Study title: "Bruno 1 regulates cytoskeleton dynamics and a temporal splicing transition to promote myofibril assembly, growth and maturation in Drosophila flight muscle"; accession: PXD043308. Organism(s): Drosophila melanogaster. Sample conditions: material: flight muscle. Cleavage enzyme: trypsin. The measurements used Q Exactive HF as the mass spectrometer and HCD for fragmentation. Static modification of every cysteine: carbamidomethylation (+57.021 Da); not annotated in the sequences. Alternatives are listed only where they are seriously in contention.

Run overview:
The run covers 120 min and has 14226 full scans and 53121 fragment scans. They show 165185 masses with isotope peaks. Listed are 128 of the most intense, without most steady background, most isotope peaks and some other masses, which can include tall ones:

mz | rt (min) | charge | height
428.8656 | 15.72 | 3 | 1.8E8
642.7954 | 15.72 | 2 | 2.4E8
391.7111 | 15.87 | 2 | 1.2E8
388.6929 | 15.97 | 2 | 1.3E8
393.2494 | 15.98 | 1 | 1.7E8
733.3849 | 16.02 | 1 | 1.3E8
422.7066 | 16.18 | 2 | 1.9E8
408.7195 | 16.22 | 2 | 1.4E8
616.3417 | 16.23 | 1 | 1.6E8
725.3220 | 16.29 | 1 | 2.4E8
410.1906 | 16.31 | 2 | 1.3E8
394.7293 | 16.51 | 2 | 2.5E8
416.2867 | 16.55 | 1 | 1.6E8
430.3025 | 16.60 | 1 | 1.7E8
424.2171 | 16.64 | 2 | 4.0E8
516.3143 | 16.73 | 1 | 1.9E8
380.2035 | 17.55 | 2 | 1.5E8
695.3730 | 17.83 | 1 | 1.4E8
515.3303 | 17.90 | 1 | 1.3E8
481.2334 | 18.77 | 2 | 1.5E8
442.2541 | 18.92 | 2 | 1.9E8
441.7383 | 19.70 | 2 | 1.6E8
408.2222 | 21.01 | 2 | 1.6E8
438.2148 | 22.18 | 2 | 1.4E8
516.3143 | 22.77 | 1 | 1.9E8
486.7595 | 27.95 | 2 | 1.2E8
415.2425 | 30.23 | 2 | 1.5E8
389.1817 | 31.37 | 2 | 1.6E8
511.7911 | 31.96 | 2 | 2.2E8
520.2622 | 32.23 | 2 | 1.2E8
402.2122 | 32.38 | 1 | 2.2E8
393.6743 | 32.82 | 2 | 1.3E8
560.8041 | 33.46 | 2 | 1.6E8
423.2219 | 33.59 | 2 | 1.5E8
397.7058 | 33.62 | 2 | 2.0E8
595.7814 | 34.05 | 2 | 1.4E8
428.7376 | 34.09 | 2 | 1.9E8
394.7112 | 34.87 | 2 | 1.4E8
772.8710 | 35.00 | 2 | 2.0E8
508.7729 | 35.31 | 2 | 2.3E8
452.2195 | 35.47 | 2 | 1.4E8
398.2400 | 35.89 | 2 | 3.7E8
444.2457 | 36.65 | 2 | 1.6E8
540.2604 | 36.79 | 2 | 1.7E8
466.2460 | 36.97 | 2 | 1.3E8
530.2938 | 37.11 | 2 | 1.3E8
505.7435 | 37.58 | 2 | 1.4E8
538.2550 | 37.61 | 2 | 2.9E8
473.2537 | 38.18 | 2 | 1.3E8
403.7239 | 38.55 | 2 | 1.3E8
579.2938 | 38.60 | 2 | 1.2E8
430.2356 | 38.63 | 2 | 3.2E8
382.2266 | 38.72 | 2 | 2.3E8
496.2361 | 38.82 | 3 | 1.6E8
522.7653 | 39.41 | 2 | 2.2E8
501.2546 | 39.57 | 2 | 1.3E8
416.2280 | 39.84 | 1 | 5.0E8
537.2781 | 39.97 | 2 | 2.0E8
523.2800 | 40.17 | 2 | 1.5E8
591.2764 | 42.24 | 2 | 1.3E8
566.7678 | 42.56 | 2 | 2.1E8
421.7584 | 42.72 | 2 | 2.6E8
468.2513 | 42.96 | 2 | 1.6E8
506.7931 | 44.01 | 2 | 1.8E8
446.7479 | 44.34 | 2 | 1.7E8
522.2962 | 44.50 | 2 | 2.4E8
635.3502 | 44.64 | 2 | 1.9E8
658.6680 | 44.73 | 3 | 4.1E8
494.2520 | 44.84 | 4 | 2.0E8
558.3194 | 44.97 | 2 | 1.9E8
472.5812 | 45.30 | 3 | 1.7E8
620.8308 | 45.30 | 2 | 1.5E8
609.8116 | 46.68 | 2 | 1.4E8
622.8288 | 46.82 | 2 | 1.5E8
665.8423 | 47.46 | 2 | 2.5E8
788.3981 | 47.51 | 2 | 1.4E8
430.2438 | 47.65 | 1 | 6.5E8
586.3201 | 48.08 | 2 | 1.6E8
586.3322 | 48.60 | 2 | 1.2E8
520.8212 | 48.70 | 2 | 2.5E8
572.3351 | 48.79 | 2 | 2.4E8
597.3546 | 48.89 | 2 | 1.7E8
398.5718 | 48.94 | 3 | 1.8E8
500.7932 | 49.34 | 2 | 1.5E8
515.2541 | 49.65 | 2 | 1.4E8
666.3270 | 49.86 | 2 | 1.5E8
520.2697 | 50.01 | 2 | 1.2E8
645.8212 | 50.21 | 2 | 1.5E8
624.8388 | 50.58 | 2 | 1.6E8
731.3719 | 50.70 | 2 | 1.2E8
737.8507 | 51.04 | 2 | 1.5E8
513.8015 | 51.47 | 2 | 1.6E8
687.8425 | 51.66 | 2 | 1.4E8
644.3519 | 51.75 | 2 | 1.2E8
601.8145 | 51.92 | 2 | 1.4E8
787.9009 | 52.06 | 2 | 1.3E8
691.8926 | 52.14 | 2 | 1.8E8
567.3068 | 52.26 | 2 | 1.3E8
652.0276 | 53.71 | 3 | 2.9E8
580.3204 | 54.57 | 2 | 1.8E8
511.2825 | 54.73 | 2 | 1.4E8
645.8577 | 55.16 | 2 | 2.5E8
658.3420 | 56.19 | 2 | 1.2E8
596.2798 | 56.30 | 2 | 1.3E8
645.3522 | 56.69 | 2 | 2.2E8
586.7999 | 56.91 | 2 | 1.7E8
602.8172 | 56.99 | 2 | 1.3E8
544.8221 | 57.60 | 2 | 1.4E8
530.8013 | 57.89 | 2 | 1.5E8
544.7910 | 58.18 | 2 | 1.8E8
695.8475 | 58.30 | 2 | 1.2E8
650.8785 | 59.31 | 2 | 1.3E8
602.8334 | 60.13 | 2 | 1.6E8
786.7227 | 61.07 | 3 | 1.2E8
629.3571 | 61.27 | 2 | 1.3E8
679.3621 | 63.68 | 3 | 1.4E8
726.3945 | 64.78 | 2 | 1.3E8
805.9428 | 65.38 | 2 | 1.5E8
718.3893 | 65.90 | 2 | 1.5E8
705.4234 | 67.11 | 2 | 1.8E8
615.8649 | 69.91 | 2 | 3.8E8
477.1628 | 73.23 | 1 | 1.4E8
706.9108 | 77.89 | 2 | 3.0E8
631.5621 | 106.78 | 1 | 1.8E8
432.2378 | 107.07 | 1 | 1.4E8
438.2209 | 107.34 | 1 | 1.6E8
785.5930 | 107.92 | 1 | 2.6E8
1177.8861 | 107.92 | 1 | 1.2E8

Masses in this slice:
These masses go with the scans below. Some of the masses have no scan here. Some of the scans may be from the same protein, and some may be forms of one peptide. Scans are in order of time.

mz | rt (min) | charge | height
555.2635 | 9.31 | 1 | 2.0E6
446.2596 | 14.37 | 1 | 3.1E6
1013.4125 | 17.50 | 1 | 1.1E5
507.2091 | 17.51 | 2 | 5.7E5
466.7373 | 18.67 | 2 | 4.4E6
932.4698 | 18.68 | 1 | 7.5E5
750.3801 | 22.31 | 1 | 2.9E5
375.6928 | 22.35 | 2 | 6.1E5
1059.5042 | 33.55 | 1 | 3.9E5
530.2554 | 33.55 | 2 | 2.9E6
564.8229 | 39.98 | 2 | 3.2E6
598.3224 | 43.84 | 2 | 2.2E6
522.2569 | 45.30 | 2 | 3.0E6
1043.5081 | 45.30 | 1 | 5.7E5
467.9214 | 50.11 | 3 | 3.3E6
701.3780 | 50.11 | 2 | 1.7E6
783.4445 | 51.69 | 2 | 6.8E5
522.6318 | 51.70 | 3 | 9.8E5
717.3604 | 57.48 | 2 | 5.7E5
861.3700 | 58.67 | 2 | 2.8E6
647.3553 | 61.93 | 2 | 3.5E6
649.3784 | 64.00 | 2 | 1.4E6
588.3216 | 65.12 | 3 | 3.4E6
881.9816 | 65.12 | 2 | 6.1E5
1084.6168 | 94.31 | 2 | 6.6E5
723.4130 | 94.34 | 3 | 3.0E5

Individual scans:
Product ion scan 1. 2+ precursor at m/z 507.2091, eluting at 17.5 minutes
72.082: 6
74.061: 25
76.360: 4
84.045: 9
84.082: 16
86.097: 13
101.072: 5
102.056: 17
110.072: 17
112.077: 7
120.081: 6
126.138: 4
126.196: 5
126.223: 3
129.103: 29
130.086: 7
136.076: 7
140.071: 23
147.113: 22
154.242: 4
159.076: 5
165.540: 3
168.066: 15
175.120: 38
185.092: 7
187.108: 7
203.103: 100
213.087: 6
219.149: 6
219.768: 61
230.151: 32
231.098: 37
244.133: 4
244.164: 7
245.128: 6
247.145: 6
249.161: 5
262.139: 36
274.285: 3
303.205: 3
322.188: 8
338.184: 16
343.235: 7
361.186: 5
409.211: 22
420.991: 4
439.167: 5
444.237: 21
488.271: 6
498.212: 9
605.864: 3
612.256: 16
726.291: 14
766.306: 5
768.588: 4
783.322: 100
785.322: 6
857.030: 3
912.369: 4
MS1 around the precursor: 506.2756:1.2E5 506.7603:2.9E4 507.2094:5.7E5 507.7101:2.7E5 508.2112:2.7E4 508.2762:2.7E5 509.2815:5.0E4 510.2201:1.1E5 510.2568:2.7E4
Suggested sequence: TEGNNCYR
Match confidence: very strong, 99%
Protein: RE66761p (Tom70, Q8MT29)
Peak assignments: 175.120: y1, 338.184: y2, 498.212: y3, 612.256: y4, 726.291: y5, 783.322: y6, 912.369: y7, 231.098: b2, 766.306: y6-NH3, 213.087: b2-H2O, 74.061: a1, 203.103: a2, 84.045: immonium E-H2O, 102.056: immonium E, 136.076: immonium Y

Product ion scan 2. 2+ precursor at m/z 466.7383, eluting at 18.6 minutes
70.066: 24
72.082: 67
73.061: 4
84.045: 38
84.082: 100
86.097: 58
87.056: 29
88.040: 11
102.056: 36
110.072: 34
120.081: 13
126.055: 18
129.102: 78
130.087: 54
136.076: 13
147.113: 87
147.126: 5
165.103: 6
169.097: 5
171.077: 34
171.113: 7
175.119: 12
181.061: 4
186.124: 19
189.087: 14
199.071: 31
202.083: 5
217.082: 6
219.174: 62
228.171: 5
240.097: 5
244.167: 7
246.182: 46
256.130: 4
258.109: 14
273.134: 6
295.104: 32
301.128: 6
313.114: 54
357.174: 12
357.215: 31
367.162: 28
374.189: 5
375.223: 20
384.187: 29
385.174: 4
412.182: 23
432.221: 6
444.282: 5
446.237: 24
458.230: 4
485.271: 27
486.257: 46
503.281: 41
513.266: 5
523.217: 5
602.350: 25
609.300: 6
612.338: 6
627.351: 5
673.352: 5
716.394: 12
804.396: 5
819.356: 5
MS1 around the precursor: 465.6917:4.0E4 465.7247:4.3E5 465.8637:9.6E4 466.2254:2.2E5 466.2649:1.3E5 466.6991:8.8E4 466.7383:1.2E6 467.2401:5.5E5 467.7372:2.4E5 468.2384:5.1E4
Suggested sequence: ESNVQEVK
Match confidence: very strong, 99%
Protein: Serine/threonine-protein phosphatase PP2A (mts, P23696)
Peak assignments: 147.113: y1, 246.182: y2, 375.223: y3, 503.281: y4, 602.350: y5, 716.394: y6, 217.082: b2, 129.102: y1-H2O, 130.087: y1-NH3, 228.171: y2-H2O, 357.215: y3-H2O, 485.271: y4-H2O, 486.257: y4-NH3, 199.071: b2-H2O, 313.114: b3-H2O, 412.182: b4-H2O, 102.056: a1, 189.087: a2, 202.083: int(SN), 240.097: int(QE-H2O), 258.109: int(QE), 357.174: int(VQE), 72.082: immonium V, 84.045: immonium E-H2O, 84.082: immonium K-NH3, 87.056: immonium N

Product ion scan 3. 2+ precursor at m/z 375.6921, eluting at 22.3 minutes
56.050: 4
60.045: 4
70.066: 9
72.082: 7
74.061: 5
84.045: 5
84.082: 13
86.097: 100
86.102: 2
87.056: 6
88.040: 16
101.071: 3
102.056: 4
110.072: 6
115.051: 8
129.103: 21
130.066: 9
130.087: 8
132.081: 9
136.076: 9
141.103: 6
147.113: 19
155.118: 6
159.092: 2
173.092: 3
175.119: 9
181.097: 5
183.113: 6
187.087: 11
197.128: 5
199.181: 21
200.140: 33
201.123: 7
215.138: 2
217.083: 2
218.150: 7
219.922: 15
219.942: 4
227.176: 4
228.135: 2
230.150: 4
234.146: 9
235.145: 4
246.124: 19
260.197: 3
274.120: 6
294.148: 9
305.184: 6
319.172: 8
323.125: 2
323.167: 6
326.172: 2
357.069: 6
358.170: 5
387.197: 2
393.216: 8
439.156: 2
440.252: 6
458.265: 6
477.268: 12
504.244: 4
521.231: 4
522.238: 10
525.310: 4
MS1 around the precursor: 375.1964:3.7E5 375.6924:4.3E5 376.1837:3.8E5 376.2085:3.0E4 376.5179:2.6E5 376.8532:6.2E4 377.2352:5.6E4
Suggested sequence: SWTAASK
Match confidence: strong, 95%
Protein: RE66761p (Tom70, Q8MT29)
Peak assignments: 147.113: y1, 234.146: y2, 305.184: y3, 477.268: y5, 274.120: b2, 129.103: y1-H2O, 130.087: y1-NH3, 60.045: a1, 246.124: a2, 74.061: immonium T, 84.082: immonium K-NH3, 159.092: immonium W

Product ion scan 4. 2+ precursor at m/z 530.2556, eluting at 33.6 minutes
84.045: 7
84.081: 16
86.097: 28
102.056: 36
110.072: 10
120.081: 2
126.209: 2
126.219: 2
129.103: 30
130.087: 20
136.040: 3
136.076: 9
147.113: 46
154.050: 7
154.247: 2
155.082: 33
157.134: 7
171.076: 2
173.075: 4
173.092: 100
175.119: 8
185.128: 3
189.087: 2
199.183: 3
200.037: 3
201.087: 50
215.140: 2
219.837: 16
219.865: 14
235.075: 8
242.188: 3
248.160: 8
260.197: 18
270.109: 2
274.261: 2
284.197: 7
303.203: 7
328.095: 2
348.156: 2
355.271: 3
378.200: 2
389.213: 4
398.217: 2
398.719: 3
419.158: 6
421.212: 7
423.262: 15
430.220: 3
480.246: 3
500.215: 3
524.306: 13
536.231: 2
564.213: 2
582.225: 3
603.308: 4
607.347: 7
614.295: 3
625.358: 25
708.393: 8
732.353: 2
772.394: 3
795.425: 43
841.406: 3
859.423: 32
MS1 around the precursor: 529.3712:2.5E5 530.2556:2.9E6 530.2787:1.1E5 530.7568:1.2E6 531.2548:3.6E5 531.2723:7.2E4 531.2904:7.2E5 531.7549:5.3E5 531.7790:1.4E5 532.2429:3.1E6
Suggested sequence: AESM[Oxidation]TTYLK
Match confidence: very strong, 99%
Protein: MIP03875p (nw, C3KGN2)
Peak assignments: 147.113: y1, 260.197: y2, 423.262: y3, 524.306: y4, 625.358: y5, 772.394: y6, 859.423: y7, 430.220: y7^2, 201.087: b2, 129.103: y1-H2O, 130.087: y1-NH3, 242.188: y2-H2O, 607.347: y5-H2O, 708.393: y6-CH4SO, 795.425: y7-CH4SO, 841.406: y7-H2O, 398.217: y7-CH4SO^2, 421.212: y7-H2O^2, 270.109: b3-H2O, 173.092: a2, 235.075: int(SM[Oxidation]), 378.200: int(TYL), 84.045: immonium E-H2O, 84.081: immonium K-NH3, 86.097: immonium L/I, 102.056: immonium E, 136.076: immonium Y

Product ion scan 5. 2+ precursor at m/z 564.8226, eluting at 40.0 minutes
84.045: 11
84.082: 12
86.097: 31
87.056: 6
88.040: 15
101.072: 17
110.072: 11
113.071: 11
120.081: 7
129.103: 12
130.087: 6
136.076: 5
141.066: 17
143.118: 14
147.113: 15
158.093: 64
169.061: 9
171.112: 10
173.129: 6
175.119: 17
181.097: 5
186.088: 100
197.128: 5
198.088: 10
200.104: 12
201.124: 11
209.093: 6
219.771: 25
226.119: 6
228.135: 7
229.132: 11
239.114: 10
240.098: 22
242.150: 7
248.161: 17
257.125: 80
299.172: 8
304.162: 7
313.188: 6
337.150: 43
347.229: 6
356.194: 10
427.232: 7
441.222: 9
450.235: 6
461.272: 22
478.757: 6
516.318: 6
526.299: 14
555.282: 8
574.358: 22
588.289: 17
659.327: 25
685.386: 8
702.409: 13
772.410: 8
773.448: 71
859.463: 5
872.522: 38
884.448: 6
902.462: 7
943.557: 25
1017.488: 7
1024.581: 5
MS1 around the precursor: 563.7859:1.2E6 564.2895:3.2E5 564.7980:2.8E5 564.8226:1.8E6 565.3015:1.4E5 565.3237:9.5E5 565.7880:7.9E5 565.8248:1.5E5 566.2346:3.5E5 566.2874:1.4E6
Suggested sequence: NAAVAQINVTK
Match confidence: very strong, 99%
Protein: RE66761p (Tom70, Q8MT29)
Peak assignments: 147.113: y1, 248.161: y2, 347.229: y3, 461.272: y4, 574.358: y5, 702.409: y6, 773.448: y7, 872.522: y8, 943.557: y9, 186.088: b2, 257.125: b3, 356.194: b4, 427.232: b5, 129.103: y1-H2O, 130.087: y1-NH3, 685.386: y6-NH3, 169.061: b2-NH3, 239.114: b3-H2O, 240.098: b3-NH3, 87.056: a1, 158.093: a2, 229.132: a3, 143.118: int(AV-CO), 171.112: int(AV), 173.129: int(VT-CO), 200.104: int(AQ), 201.124: int(VT), 228.135: int(IN), 242.150: int(QI), 299.172: int(VAQ), 313.188: int(AQI), 84.045: immonium Q-NH3, 84.082: immonium K-NH3, 86.097: immonium L/I, 101.072: immonium Q
Another precursor seems to contribute: EPQLAFHER [z=2] - 175.119: y1, 304.162: y2, 441.222: y3, 588.289: y4, 659.327: y5, 772.410: y6

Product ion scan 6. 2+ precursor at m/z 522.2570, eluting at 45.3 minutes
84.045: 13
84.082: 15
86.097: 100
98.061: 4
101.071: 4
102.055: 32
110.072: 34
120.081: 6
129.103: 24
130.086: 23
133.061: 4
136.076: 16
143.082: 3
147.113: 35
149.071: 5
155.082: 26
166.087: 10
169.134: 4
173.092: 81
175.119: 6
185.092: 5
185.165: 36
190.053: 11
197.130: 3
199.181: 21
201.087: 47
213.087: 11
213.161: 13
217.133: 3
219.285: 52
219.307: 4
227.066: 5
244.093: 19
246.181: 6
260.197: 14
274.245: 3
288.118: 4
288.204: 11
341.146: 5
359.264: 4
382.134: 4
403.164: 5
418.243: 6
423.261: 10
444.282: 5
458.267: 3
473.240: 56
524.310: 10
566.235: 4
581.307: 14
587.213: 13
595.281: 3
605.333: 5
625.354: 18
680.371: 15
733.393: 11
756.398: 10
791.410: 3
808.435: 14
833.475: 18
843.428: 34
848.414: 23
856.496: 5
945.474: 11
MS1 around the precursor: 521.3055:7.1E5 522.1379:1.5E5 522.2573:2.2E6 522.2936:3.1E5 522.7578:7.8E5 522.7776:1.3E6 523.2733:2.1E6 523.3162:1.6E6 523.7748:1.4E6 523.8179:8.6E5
Relative to scan 4, this peptide measures about 16.00 Da lighter. The peaks in common include scan 4's b2, y1, y2, y3, y4 and y5. Moved by the same mass: that scan's y6 to 756.398, y7 to 843.428.
Suggested sequence: AESMTTYLK
Match confidence: very strong, 99%
Protein: MIP03875p (nw, C3KGN2)
Peak assignments: 147.113: y1, 260.197: y2, 423.261: y3, 524.310: y4, 625.354: y5, 756.398: y6, 843.428: y7, 201.087: b2, 288.118: b3, 129.103: y1-H2O, 130.086: y1-NH3, 173.092: a2, 84.045: immonium E-H2O, 84.082: immonium K-NH3, 86.097: immonium L/I, 102.055: immonium E, 136.076: immonium Y
Another precursor seems to contribute: VPDQMDIVK [z=2] - 197.130: b2, 246.181: y2, 359.264: y3, 605.333: y5, 733.393: y6, 848.414: y7, 945.474: y8

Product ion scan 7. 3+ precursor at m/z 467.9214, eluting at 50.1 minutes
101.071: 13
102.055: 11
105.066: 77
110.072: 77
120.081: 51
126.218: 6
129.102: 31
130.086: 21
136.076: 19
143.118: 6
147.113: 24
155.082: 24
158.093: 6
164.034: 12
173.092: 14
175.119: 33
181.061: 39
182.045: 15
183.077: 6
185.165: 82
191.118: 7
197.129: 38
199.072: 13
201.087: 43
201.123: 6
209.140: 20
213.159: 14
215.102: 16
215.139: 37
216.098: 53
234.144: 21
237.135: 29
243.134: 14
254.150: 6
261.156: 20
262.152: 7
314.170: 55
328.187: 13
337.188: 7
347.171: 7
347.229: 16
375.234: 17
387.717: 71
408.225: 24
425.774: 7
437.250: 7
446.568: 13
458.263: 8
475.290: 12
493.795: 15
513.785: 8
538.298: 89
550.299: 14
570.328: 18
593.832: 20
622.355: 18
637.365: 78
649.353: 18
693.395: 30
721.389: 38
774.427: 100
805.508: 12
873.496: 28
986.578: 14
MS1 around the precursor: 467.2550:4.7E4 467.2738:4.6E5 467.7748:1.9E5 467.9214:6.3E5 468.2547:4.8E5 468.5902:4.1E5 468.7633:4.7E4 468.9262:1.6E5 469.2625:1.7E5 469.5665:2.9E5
Suggested sequence: SQAELVHVYSLR
Match confidence: very strong, 99%
Protein: RE66761p (Tom70, Q8MT29)
Peak assignments: 175.119: y1, 375.234: y3, 538.298: y4, 637.365: y5, 774.427: y6, 387.717: y6^2, 873.496: y7, 437.250: y7^2, 986.578: y8, 493.795: y8^2, 593.832: y10^2, 216.098: b2, 158.093: y1-NH3, 649.353: y11-NH3^2, 199.072: b2-NH3, 101.071: immonium Q, 102.055: immonium E, 110.072: immonium H, 136.076: immonium Y
Another precursor seems to contribute: ELAFQISK [z=2] - 147.113: y1, 234.144: y2, 243.134: b2, 314.170: b3, 347.229: y3, 475.290: y4, 622.355: y5, 693.395: y6

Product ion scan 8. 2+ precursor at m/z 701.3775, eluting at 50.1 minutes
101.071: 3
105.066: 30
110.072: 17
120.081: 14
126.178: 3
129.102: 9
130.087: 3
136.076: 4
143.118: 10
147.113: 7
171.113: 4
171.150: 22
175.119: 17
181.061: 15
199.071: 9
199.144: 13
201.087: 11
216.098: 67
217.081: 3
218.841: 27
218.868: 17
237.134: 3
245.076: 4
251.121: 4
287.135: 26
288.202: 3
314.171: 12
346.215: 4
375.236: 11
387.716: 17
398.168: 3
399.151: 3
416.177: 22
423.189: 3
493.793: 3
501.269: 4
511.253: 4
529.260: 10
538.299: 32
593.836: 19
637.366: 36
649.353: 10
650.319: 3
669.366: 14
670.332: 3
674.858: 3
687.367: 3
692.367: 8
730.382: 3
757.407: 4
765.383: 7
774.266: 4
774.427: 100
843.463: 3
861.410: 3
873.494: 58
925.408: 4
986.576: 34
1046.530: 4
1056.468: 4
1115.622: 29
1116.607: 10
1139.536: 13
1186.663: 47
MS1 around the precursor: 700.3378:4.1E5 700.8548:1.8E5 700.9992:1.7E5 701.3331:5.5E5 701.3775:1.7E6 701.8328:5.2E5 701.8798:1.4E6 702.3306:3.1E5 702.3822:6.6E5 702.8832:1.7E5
The same neutral mass as scan 7, in a different charge state and at about the same time. Recurring here: that scan's y4, y5, y6, y6^2, y7, y8, y8^2 and y10^2.
Suggested sequence: SQAELVHVYSLR
Match confidence: very strong, 99%
Protein: RE66761p (Tom70, Q8MT29)
Peak assignments: 175.119: y1, 288.202: y2, 375.236: y3, 538.299: y4, 637.366: y5, 774.427: y6, 387.716: y6^2, 873.494: y7, 986.576: y8, 493.793: y8^2, 1115.622: y9, 1186.663: y10, 593.836: y10^2, 216.098: b2, 287.135: b3, 416.177: b4, 529.260: b5, 765.383: b7, 757.407: y6-NH3, 649.353: y11-NH3^2, 199.071: b2-NH3, 398.168: b4-H2O, 399.151: b4-NH3, 511.253: b5-H2O, 501.269: a5, 692.367: p-H2O^2, 201.087: int(AE), 237.134: int(VH), 314.171: int(AEL), 101.071: immonium Q, 110.072: immonium H, 136.076: immonium Y
Another precursor seems to contribute: VVFMQM[Oxidation]NLM[Oxidation]EK [z=2] - 147.113: y1, 199.144: b2, 346.215: b3, 423.189: y3, 650.319: y5, 925.408: y7

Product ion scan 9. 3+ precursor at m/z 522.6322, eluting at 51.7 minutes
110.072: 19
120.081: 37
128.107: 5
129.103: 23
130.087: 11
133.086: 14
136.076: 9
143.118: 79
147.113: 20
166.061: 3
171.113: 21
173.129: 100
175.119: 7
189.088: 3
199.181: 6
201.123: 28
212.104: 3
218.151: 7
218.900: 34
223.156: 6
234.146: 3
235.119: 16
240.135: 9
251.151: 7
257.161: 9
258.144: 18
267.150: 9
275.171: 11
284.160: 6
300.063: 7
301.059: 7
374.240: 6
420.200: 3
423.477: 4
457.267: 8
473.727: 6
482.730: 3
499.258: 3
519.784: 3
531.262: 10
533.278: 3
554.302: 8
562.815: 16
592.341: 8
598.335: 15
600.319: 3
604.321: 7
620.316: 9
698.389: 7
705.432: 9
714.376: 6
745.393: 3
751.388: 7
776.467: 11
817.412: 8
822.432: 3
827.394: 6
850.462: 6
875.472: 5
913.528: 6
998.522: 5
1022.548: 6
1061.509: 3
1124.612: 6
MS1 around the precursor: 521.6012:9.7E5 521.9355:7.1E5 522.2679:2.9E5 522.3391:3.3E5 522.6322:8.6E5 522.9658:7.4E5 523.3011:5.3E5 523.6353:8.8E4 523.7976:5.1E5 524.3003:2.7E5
Suggested sequence: AVSIAPNHAIAFVQK
Match confidence: very strong, 99%
Protein: RE66761p (Tom70, Q8MT29)
Peak assignments: 147.113: y1, 275.171: y2, 374.240: y3, 592.341: y5, 705.432: y6, 776.467: y7, 913.528: y8, 457.267: y8^2, 1124.612: y10, 562.815: y10^2, 598.335: y11^2, 698.389: y13^2, 171.113: b2, 258.144: b3, 129.103: y1-H2O, 130.087: y1-NH3, 257.161: y2-H2O, 554.302: y10-NH3^2, 240.135: b3-H2O, 143.118: a2, 173.129: int(SI-CO), 201.123: int(SI), 212.104: int(PN), 420.200: int(APNH), 604.321: int(PNHAIA), 110.072: immonium H, 120.081: immonium F

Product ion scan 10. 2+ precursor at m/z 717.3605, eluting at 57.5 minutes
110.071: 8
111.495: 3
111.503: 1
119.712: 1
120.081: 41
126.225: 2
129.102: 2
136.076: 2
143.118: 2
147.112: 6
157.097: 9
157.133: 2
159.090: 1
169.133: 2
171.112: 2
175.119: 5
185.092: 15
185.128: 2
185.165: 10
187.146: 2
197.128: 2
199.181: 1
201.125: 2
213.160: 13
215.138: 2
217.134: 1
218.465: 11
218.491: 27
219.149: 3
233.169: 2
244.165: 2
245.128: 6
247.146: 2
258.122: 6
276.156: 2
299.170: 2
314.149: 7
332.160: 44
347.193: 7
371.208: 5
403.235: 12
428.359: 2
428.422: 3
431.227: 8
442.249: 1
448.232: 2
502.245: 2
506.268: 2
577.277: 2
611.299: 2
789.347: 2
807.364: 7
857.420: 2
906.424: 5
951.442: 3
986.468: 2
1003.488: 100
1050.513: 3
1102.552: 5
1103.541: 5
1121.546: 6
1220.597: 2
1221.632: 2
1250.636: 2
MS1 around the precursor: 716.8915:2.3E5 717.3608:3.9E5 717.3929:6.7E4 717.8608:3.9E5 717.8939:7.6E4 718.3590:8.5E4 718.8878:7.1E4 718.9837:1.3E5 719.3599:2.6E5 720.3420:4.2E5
Suggested sequence: SPFVPVTEELCR
Match confidence: very strong, 99%
Protein: Salivary glue protein Sgs-5 (Sgs5, P07701)
Peak assignments: 175.119: y1, 448.232: y3, 577.277: y4, 807.364: y6, 906.424: y7, 1003.488: y8, 502.245: y8^2, 1102.552: y9, 185.092: b2, 332.160: b3, 431.227: b4, 986.468: b9, 789.347: y6-H2O, 314.149: b3-H2O, 157.097: a2, 403.235: a4, 169.133: int(VP-CO), 197.128: int(VP), 201.125: int(VT), 217.134: int(PF-CO), 245.128: int(PF), 120.081: immonium F

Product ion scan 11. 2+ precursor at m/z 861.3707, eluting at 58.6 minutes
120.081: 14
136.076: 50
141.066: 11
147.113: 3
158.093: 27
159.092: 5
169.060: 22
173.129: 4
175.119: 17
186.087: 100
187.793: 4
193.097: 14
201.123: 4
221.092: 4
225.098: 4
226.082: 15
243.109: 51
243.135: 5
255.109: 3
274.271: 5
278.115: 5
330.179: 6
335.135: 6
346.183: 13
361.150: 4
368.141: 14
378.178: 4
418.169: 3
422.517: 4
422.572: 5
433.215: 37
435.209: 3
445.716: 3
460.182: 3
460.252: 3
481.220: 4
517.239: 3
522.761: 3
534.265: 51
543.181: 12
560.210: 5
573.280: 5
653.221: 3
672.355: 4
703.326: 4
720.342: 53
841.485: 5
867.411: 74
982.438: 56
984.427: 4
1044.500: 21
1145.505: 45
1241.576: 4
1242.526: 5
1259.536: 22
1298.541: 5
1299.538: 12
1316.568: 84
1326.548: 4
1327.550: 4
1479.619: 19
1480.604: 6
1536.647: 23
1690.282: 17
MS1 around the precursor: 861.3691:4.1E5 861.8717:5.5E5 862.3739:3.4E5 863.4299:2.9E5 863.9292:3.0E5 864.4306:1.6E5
Suggested sequence: NAGYGNYDFWTSGNR
Match confidence: very strong, 99%
Protein: MIP03875p (nw, C3KGN2)
Peak assignments: 175.119: y1, 346.183: y3, 433.215: y4, 534.265: y5, 720.342: y6, 867.411: y7, 982.438: y8, 1145.505: y9, 1259.536: y10, 1316.568: y11, 1479.619: y12, 1536.647: y13, 186.087: b2, 243.109: b3, 517.239: y5-NH3, 1242.526: y10-NH3, 1298.541: y11-H2O, 1299.538: y11-NH3, 169.060: b2-NH3, 225.098: b3-H2O, 226.082: b3-NH3, 560.210: b6-NH3, 158.093: a2, 193.097: int(GY-CO), 221.092: int(GY), 278.115: int(NY), 335.135: int(YGN), 120.081: immonium F, 136.076: immonium Y, 159.092: immonium W

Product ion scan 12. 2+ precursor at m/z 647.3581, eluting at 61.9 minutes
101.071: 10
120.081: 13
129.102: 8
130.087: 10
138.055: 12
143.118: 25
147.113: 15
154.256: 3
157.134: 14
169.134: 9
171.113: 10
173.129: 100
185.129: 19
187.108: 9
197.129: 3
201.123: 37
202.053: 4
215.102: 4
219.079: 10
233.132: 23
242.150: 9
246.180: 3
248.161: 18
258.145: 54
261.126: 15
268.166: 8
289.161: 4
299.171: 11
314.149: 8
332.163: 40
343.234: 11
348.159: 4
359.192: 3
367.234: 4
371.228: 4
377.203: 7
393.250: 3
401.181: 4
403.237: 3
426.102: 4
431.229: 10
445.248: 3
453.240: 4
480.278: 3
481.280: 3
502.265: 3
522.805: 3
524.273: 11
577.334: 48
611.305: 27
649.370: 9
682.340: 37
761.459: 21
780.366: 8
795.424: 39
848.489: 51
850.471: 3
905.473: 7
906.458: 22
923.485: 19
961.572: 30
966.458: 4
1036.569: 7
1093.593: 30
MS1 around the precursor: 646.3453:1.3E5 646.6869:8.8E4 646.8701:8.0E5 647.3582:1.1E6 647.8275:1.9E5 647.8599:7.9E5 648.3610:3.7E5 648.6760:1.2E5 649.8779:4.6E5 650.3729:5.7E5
Suggested sequence: SLGLQLASFETK
Match confidence: very strong, 99%
Protein: MIP03875p (nw, C3KGN2)
Peak assignments: 147.113: y1, 248.161: y2, 377.203: y3, 524.273: y4, 611.305: y5, 682.340: y6, 795.424: y7, 923.485: y8, 1036.569: y9, 1093.593: y10, 201.123: b2, 258.145: b3, 371.228: b4, 129.102: y1-H2O, 130.087: y1-NH3, 359.192: y3-H2O, 905.473: y8-H2O, 906.458: y8-NH3, 453.240: y8-H2O^2, 481.280: b5-H2O, 173.129: a2, 343.234: a4, 143.118: int(LG-CO), 157.134: int(LA-CO), 171.113: int(LG), 185.129: int(LA), 242.150: int(LQ), 299.171: int(GLQ), 101.071: immonium Q, 120.081: immonium F

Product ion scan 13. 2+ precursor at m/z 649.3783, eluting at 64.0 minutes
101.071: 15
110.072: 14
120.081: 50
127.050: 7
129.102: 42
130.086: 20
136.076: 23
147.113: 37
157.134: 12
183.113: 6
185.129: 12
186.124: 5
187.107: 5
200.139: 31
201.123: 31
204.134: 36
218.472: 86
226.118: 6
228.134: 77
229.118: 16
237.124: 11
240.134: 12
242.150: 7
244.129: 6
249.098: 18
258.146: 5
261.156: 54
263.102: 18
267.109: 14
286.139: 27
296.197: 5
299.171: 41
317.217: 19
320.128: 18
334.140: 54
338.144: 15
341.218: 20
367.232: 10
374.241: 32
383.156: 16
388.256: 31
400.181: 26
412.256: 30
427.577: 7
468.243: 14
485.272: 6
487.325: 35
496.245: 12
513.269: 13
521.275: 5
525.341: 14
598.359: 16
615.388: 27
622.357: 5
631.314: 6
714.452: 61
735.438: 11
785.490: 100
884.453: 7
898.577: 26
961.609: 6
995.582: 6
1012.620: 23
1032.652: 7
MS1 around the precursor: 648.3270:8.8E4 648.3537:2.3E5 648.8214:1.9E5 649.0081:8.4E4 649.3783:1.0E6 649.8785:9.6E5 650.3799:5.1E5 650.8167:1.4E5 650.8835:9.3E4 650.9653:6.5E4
Suggested sequence: GDINLAVQLLNK
Match confidence: very strong, 99%
Protein: RE66761p (Tom70, Q8MT29)
Peak assignments: 147.113: y1, 261.156: y2, 374.241: y3, 487.325: y4, 615.388: y5, 714.452: y6, 785.490: y7, 898.577: y8, 1012.620: y9, 286.139: b3, 400.181: b4, 513.269: b5, 129.102: y1-H2O, 130.086: y1-NH3, 244.129: y2-NH3, 598.359: y5-NH3, 995.582: y9-NH3, 383.156: b4-NH3, 496.245: b5-NH3, 258.146: a3, 485.272: a5, 299.171: int(NLA), 341.218: int(INL), 412.256: int(INLA), 101.071: immonium Q

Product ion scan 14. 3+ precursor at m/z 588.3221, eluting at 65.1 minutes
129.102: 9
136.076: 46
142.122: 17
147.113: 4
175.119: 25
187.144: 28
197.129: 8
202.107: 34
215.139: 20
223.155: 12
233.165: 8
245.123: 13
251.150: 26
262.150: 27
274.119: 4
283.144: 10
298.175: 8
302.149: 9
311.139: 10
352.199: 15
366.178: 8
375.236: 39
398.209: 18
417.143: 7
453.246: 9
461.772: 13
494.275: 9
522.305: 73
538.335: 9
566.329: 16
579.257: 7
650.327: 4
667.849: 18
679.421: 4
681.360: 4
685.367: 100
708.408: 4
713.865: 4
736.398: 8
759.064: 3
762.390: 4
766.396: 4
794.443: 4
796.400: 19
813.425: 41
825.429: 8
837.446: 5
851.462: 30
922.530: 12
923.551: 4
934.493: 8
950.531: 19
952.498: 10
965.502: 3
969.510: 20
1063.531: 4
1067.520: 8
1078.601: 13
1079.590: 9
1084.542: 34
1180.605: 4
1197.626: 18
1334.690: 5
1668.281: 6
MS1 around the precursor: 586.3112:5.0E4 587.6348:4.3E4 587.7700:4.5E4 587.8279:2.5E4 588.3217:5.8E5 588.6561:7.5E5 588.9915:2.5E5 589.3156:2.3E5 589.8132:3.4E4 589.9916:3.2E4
Suggested sequence: ITTIHLDGVQYFISR
Match confidence: very strong, 99%
Protein: MIP03875p (nw, C3KGN2)
Peak assignments: 175.119: y1, 262.150: y2, 375.236: y3, 522.305: y4, 685.367: y5, 813.425: y6, 969.510: y8, 1084.542: y9, 1197.626: y10, 1334.690: y11, 667.849: y11^2, 825.429: y14^2, 215.139: b2, 566.329: b5, 679.421: b6, 794.443: b7, 851.462: b8, 950.531: b9, 245.123: y2-NH3, 796.400: y6-NH3, 398.209: y6-H2O^2, 952.498: y8-NH3, 1067.520: y9-NH3, 1180.605: y10-NH3, 766.396: y13-NH3^2, 197.129: b2-H2O, 298.175: b3-H2O, 187.144: a2, 538.335: a5, 922.530: a9, 223.155: int(IH-CO), 251.150: int(IH), 283.144: int(YF-CO), 311.139: int(YF), 352.199: int(TIH), 366.178: int(HLD), 453.246: int(TTIH), 136.076: immonium Y

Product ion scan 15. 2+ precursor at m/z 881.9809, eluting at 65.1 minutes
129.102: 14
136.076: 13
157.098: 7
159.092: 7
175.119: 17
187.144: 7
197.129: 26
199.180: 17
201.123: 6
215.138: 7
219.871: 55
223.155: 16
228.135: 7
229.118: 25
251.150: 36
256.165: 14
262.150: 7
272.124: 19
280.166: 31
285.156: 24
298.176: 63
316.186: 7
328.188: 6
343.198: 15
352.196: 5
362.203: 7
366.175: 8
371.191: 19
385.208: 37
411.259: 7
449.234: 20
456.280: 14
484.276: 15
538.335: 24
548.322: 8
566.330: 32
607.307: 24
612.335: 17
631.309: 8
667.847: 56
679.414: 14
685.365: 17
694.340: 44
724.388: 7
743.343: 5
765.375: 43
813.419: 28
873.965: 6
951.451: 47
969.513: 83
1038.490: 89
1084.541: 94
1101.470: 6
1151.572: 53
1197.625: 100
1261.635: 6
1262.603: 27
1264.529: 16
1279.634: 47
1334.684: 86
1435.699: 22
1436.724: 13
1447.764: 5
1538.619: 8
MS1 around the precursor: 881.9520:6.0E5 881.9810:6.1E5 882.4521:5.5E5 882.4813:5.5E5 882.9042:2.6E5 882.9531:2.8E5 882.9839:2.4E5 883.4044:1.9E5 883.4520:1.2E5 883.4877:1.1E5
The same neutral mass as scan 14, at another charge and at about the same time. The peaks in common include that scan's y2, y5, y6, y8, y9, y10, y11 and y11^2.
Suggested sequence: ITTIHLDGVQYFISR
Match confidence: very strong, 99%
Protein: MIP03875p (nw, C3KGN2)
Peak assignments: 175.119: y1, 262.150: y2, 685.365: y5, 813.419: y6, 969.513: y8, 1084.541: y9, 1197.625: y10, 1334.684: y11, 667.847: y11^2, 1447.764: y12, 724.388: y12^2, 215.138: b2, 316.186: b3, 566.330: b5, 679.414: b6, 197.129: b2-H2O, 298.176: b3-H2O, 411.259: b4-H2O, 548.322: b5-H2O, 187.144: a2, 538.335: a5, 129.102: int(GV-CO), 157.098: int(GV), 201.123: int(IS), 223.155: int(IH-CO), 228.135: int(VQ), 251.150: int(IH), 272.124: int(DGV), 285.156: int(GVQ), 352.196: int(TIH), 366.175: int(HLD), 136.076: immonium Y
Another precursor seems to contribute: LDVGVQLSWASGTSNTK [z=2] - 229.118: b2, 328.188: b3, 362.203: y3, 385.208: b4, 449.234: y4, 484.276: b5, 607.307: y6, 612.335: b6, 694.340: y7, 765.375: y8, 951.451: y9, 1038.490: y10, 1151.572: y11, 1279.634: y12

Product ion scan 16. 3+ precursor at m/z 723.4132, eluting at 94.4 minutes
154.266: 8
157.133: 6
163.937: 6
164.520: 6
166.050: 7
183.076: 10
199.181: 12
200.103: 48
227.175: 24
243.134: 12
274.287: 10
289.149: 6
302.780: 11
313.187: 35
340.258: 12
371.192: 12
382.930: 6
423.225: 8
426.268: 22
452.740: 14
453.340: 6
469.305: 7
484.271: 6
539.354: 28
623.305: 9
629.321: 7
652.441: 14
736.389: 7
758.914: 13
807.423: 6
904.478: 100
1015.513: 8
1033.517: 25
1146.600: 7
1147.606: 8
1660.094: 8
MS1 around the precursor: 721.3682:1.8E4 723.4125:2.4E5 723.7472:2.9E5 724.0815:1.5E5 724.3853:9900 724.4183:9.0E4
Suggested sequence: AQILLLLEQIEPALAEFEK
Match confidence: very strong, 99%
Protein: RE66761p (Tom70, Q8MT29)
Peak assignments: 423.225: y3, 623.305: y5, 736.389: y6, 807.423: y7, 904.478: y8, 452.740: y8^2, 1033.517: y9, 1146.600: y10, 200.103: b2, 313.187: b3, 426.268: b4, 539.354: b5, 652.441: b6, 1015.513: y9-H2O, 629.321: y11-NH3^2, 183.076: b2-NH3, 199.181: int(IL-CO), 227.175: int(IL), 243.134: int(LE), 340.258: int(ILL), 371.192: int(LEQ), 453.340: int(ILLL), 469.305: int(LLLE), 1147.606: y10+i

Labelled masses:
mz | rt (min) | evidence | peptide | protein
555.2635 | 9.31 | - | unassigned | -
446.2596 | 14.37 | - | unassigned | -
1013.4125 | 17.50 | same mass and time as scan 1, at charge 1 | TEGNNCYR | Tom70
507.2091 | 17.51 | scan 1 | TEGNNCYR | Tom70
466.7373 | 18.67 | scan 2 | ESNVQEVK | mts
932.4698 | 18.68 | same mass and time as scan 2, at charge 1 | ESNVQEVK | mts
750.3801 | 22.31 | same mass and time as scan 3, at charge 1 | SWTAASK | Tom70
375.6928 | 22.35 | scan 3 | SWTAASK | Tom70
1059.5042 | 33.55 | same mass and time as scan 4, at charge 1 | AESM[Oxidation]TTYLK | MIP03875p (C3KGN2)
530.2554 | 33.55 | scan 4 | AESM[Oxidation]TTYLK | MIP03875p (C3KGN2)
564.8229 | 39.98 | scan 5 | NAAVAQINVTK | Tom70
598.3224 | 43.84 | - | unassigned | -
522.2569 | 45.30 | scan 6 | AESMTTYLK | MIP03875p (C3KGN2)
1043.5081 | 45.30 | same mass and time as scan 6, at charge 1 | AESMTTYLK | MIP03875p (C3KGN2)
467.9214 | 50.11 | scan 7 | SQAELVHVYSLR | Tom70
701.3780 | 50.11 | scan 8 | SQAELVHVYSLR | Tom70
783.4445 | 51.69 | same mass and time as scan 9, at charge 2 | AVSIAPNHAIAFVQK | Tom70
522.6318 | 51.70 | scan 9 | AVSIAPNHAIAFVQK | Tom70
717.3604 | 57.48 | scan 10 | SPFVPVTEELCR | Sgs5
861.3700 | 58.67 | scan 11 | NAGYGNYDFWTSGNR | MIP03875p (C3KGN2)
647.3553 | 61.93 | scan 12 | SLGLQLASFETK | MIP03875p (C3KGN2)
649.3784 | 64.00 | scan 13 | GDINLAVQLLNK | Tom70
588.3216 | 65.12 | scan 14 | ITTIHLDGVQYFISR | MIP03875p (C3KGN2)
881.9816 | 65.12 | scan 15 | ITTIHLDGVQYFISR | MIP03875p (C3KGN2)
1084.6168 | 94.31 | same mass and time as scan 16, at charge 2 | AQILLLLEQIEPALAEFEK | Tom70
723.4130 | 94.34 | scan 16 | AQILLLLEQIEPALAEFEK | Tom70

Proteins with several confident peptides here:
- Scans 1, 3, 5, 7, 8, 9, 13 and 16: 7 peptides of RE66761p (Tom70, Q8MT29). These scans cover residues 36-42, 95-102, 375-408, 492-503 and 544-566 of its 589 residues.
- Scans 4, 6, 11, 12, 14 and 15: 4 peptides of MIP03875p (nw, C3KGN2). These scans cover residues 21-35, 54-65 and 68-91 of its 491 residues.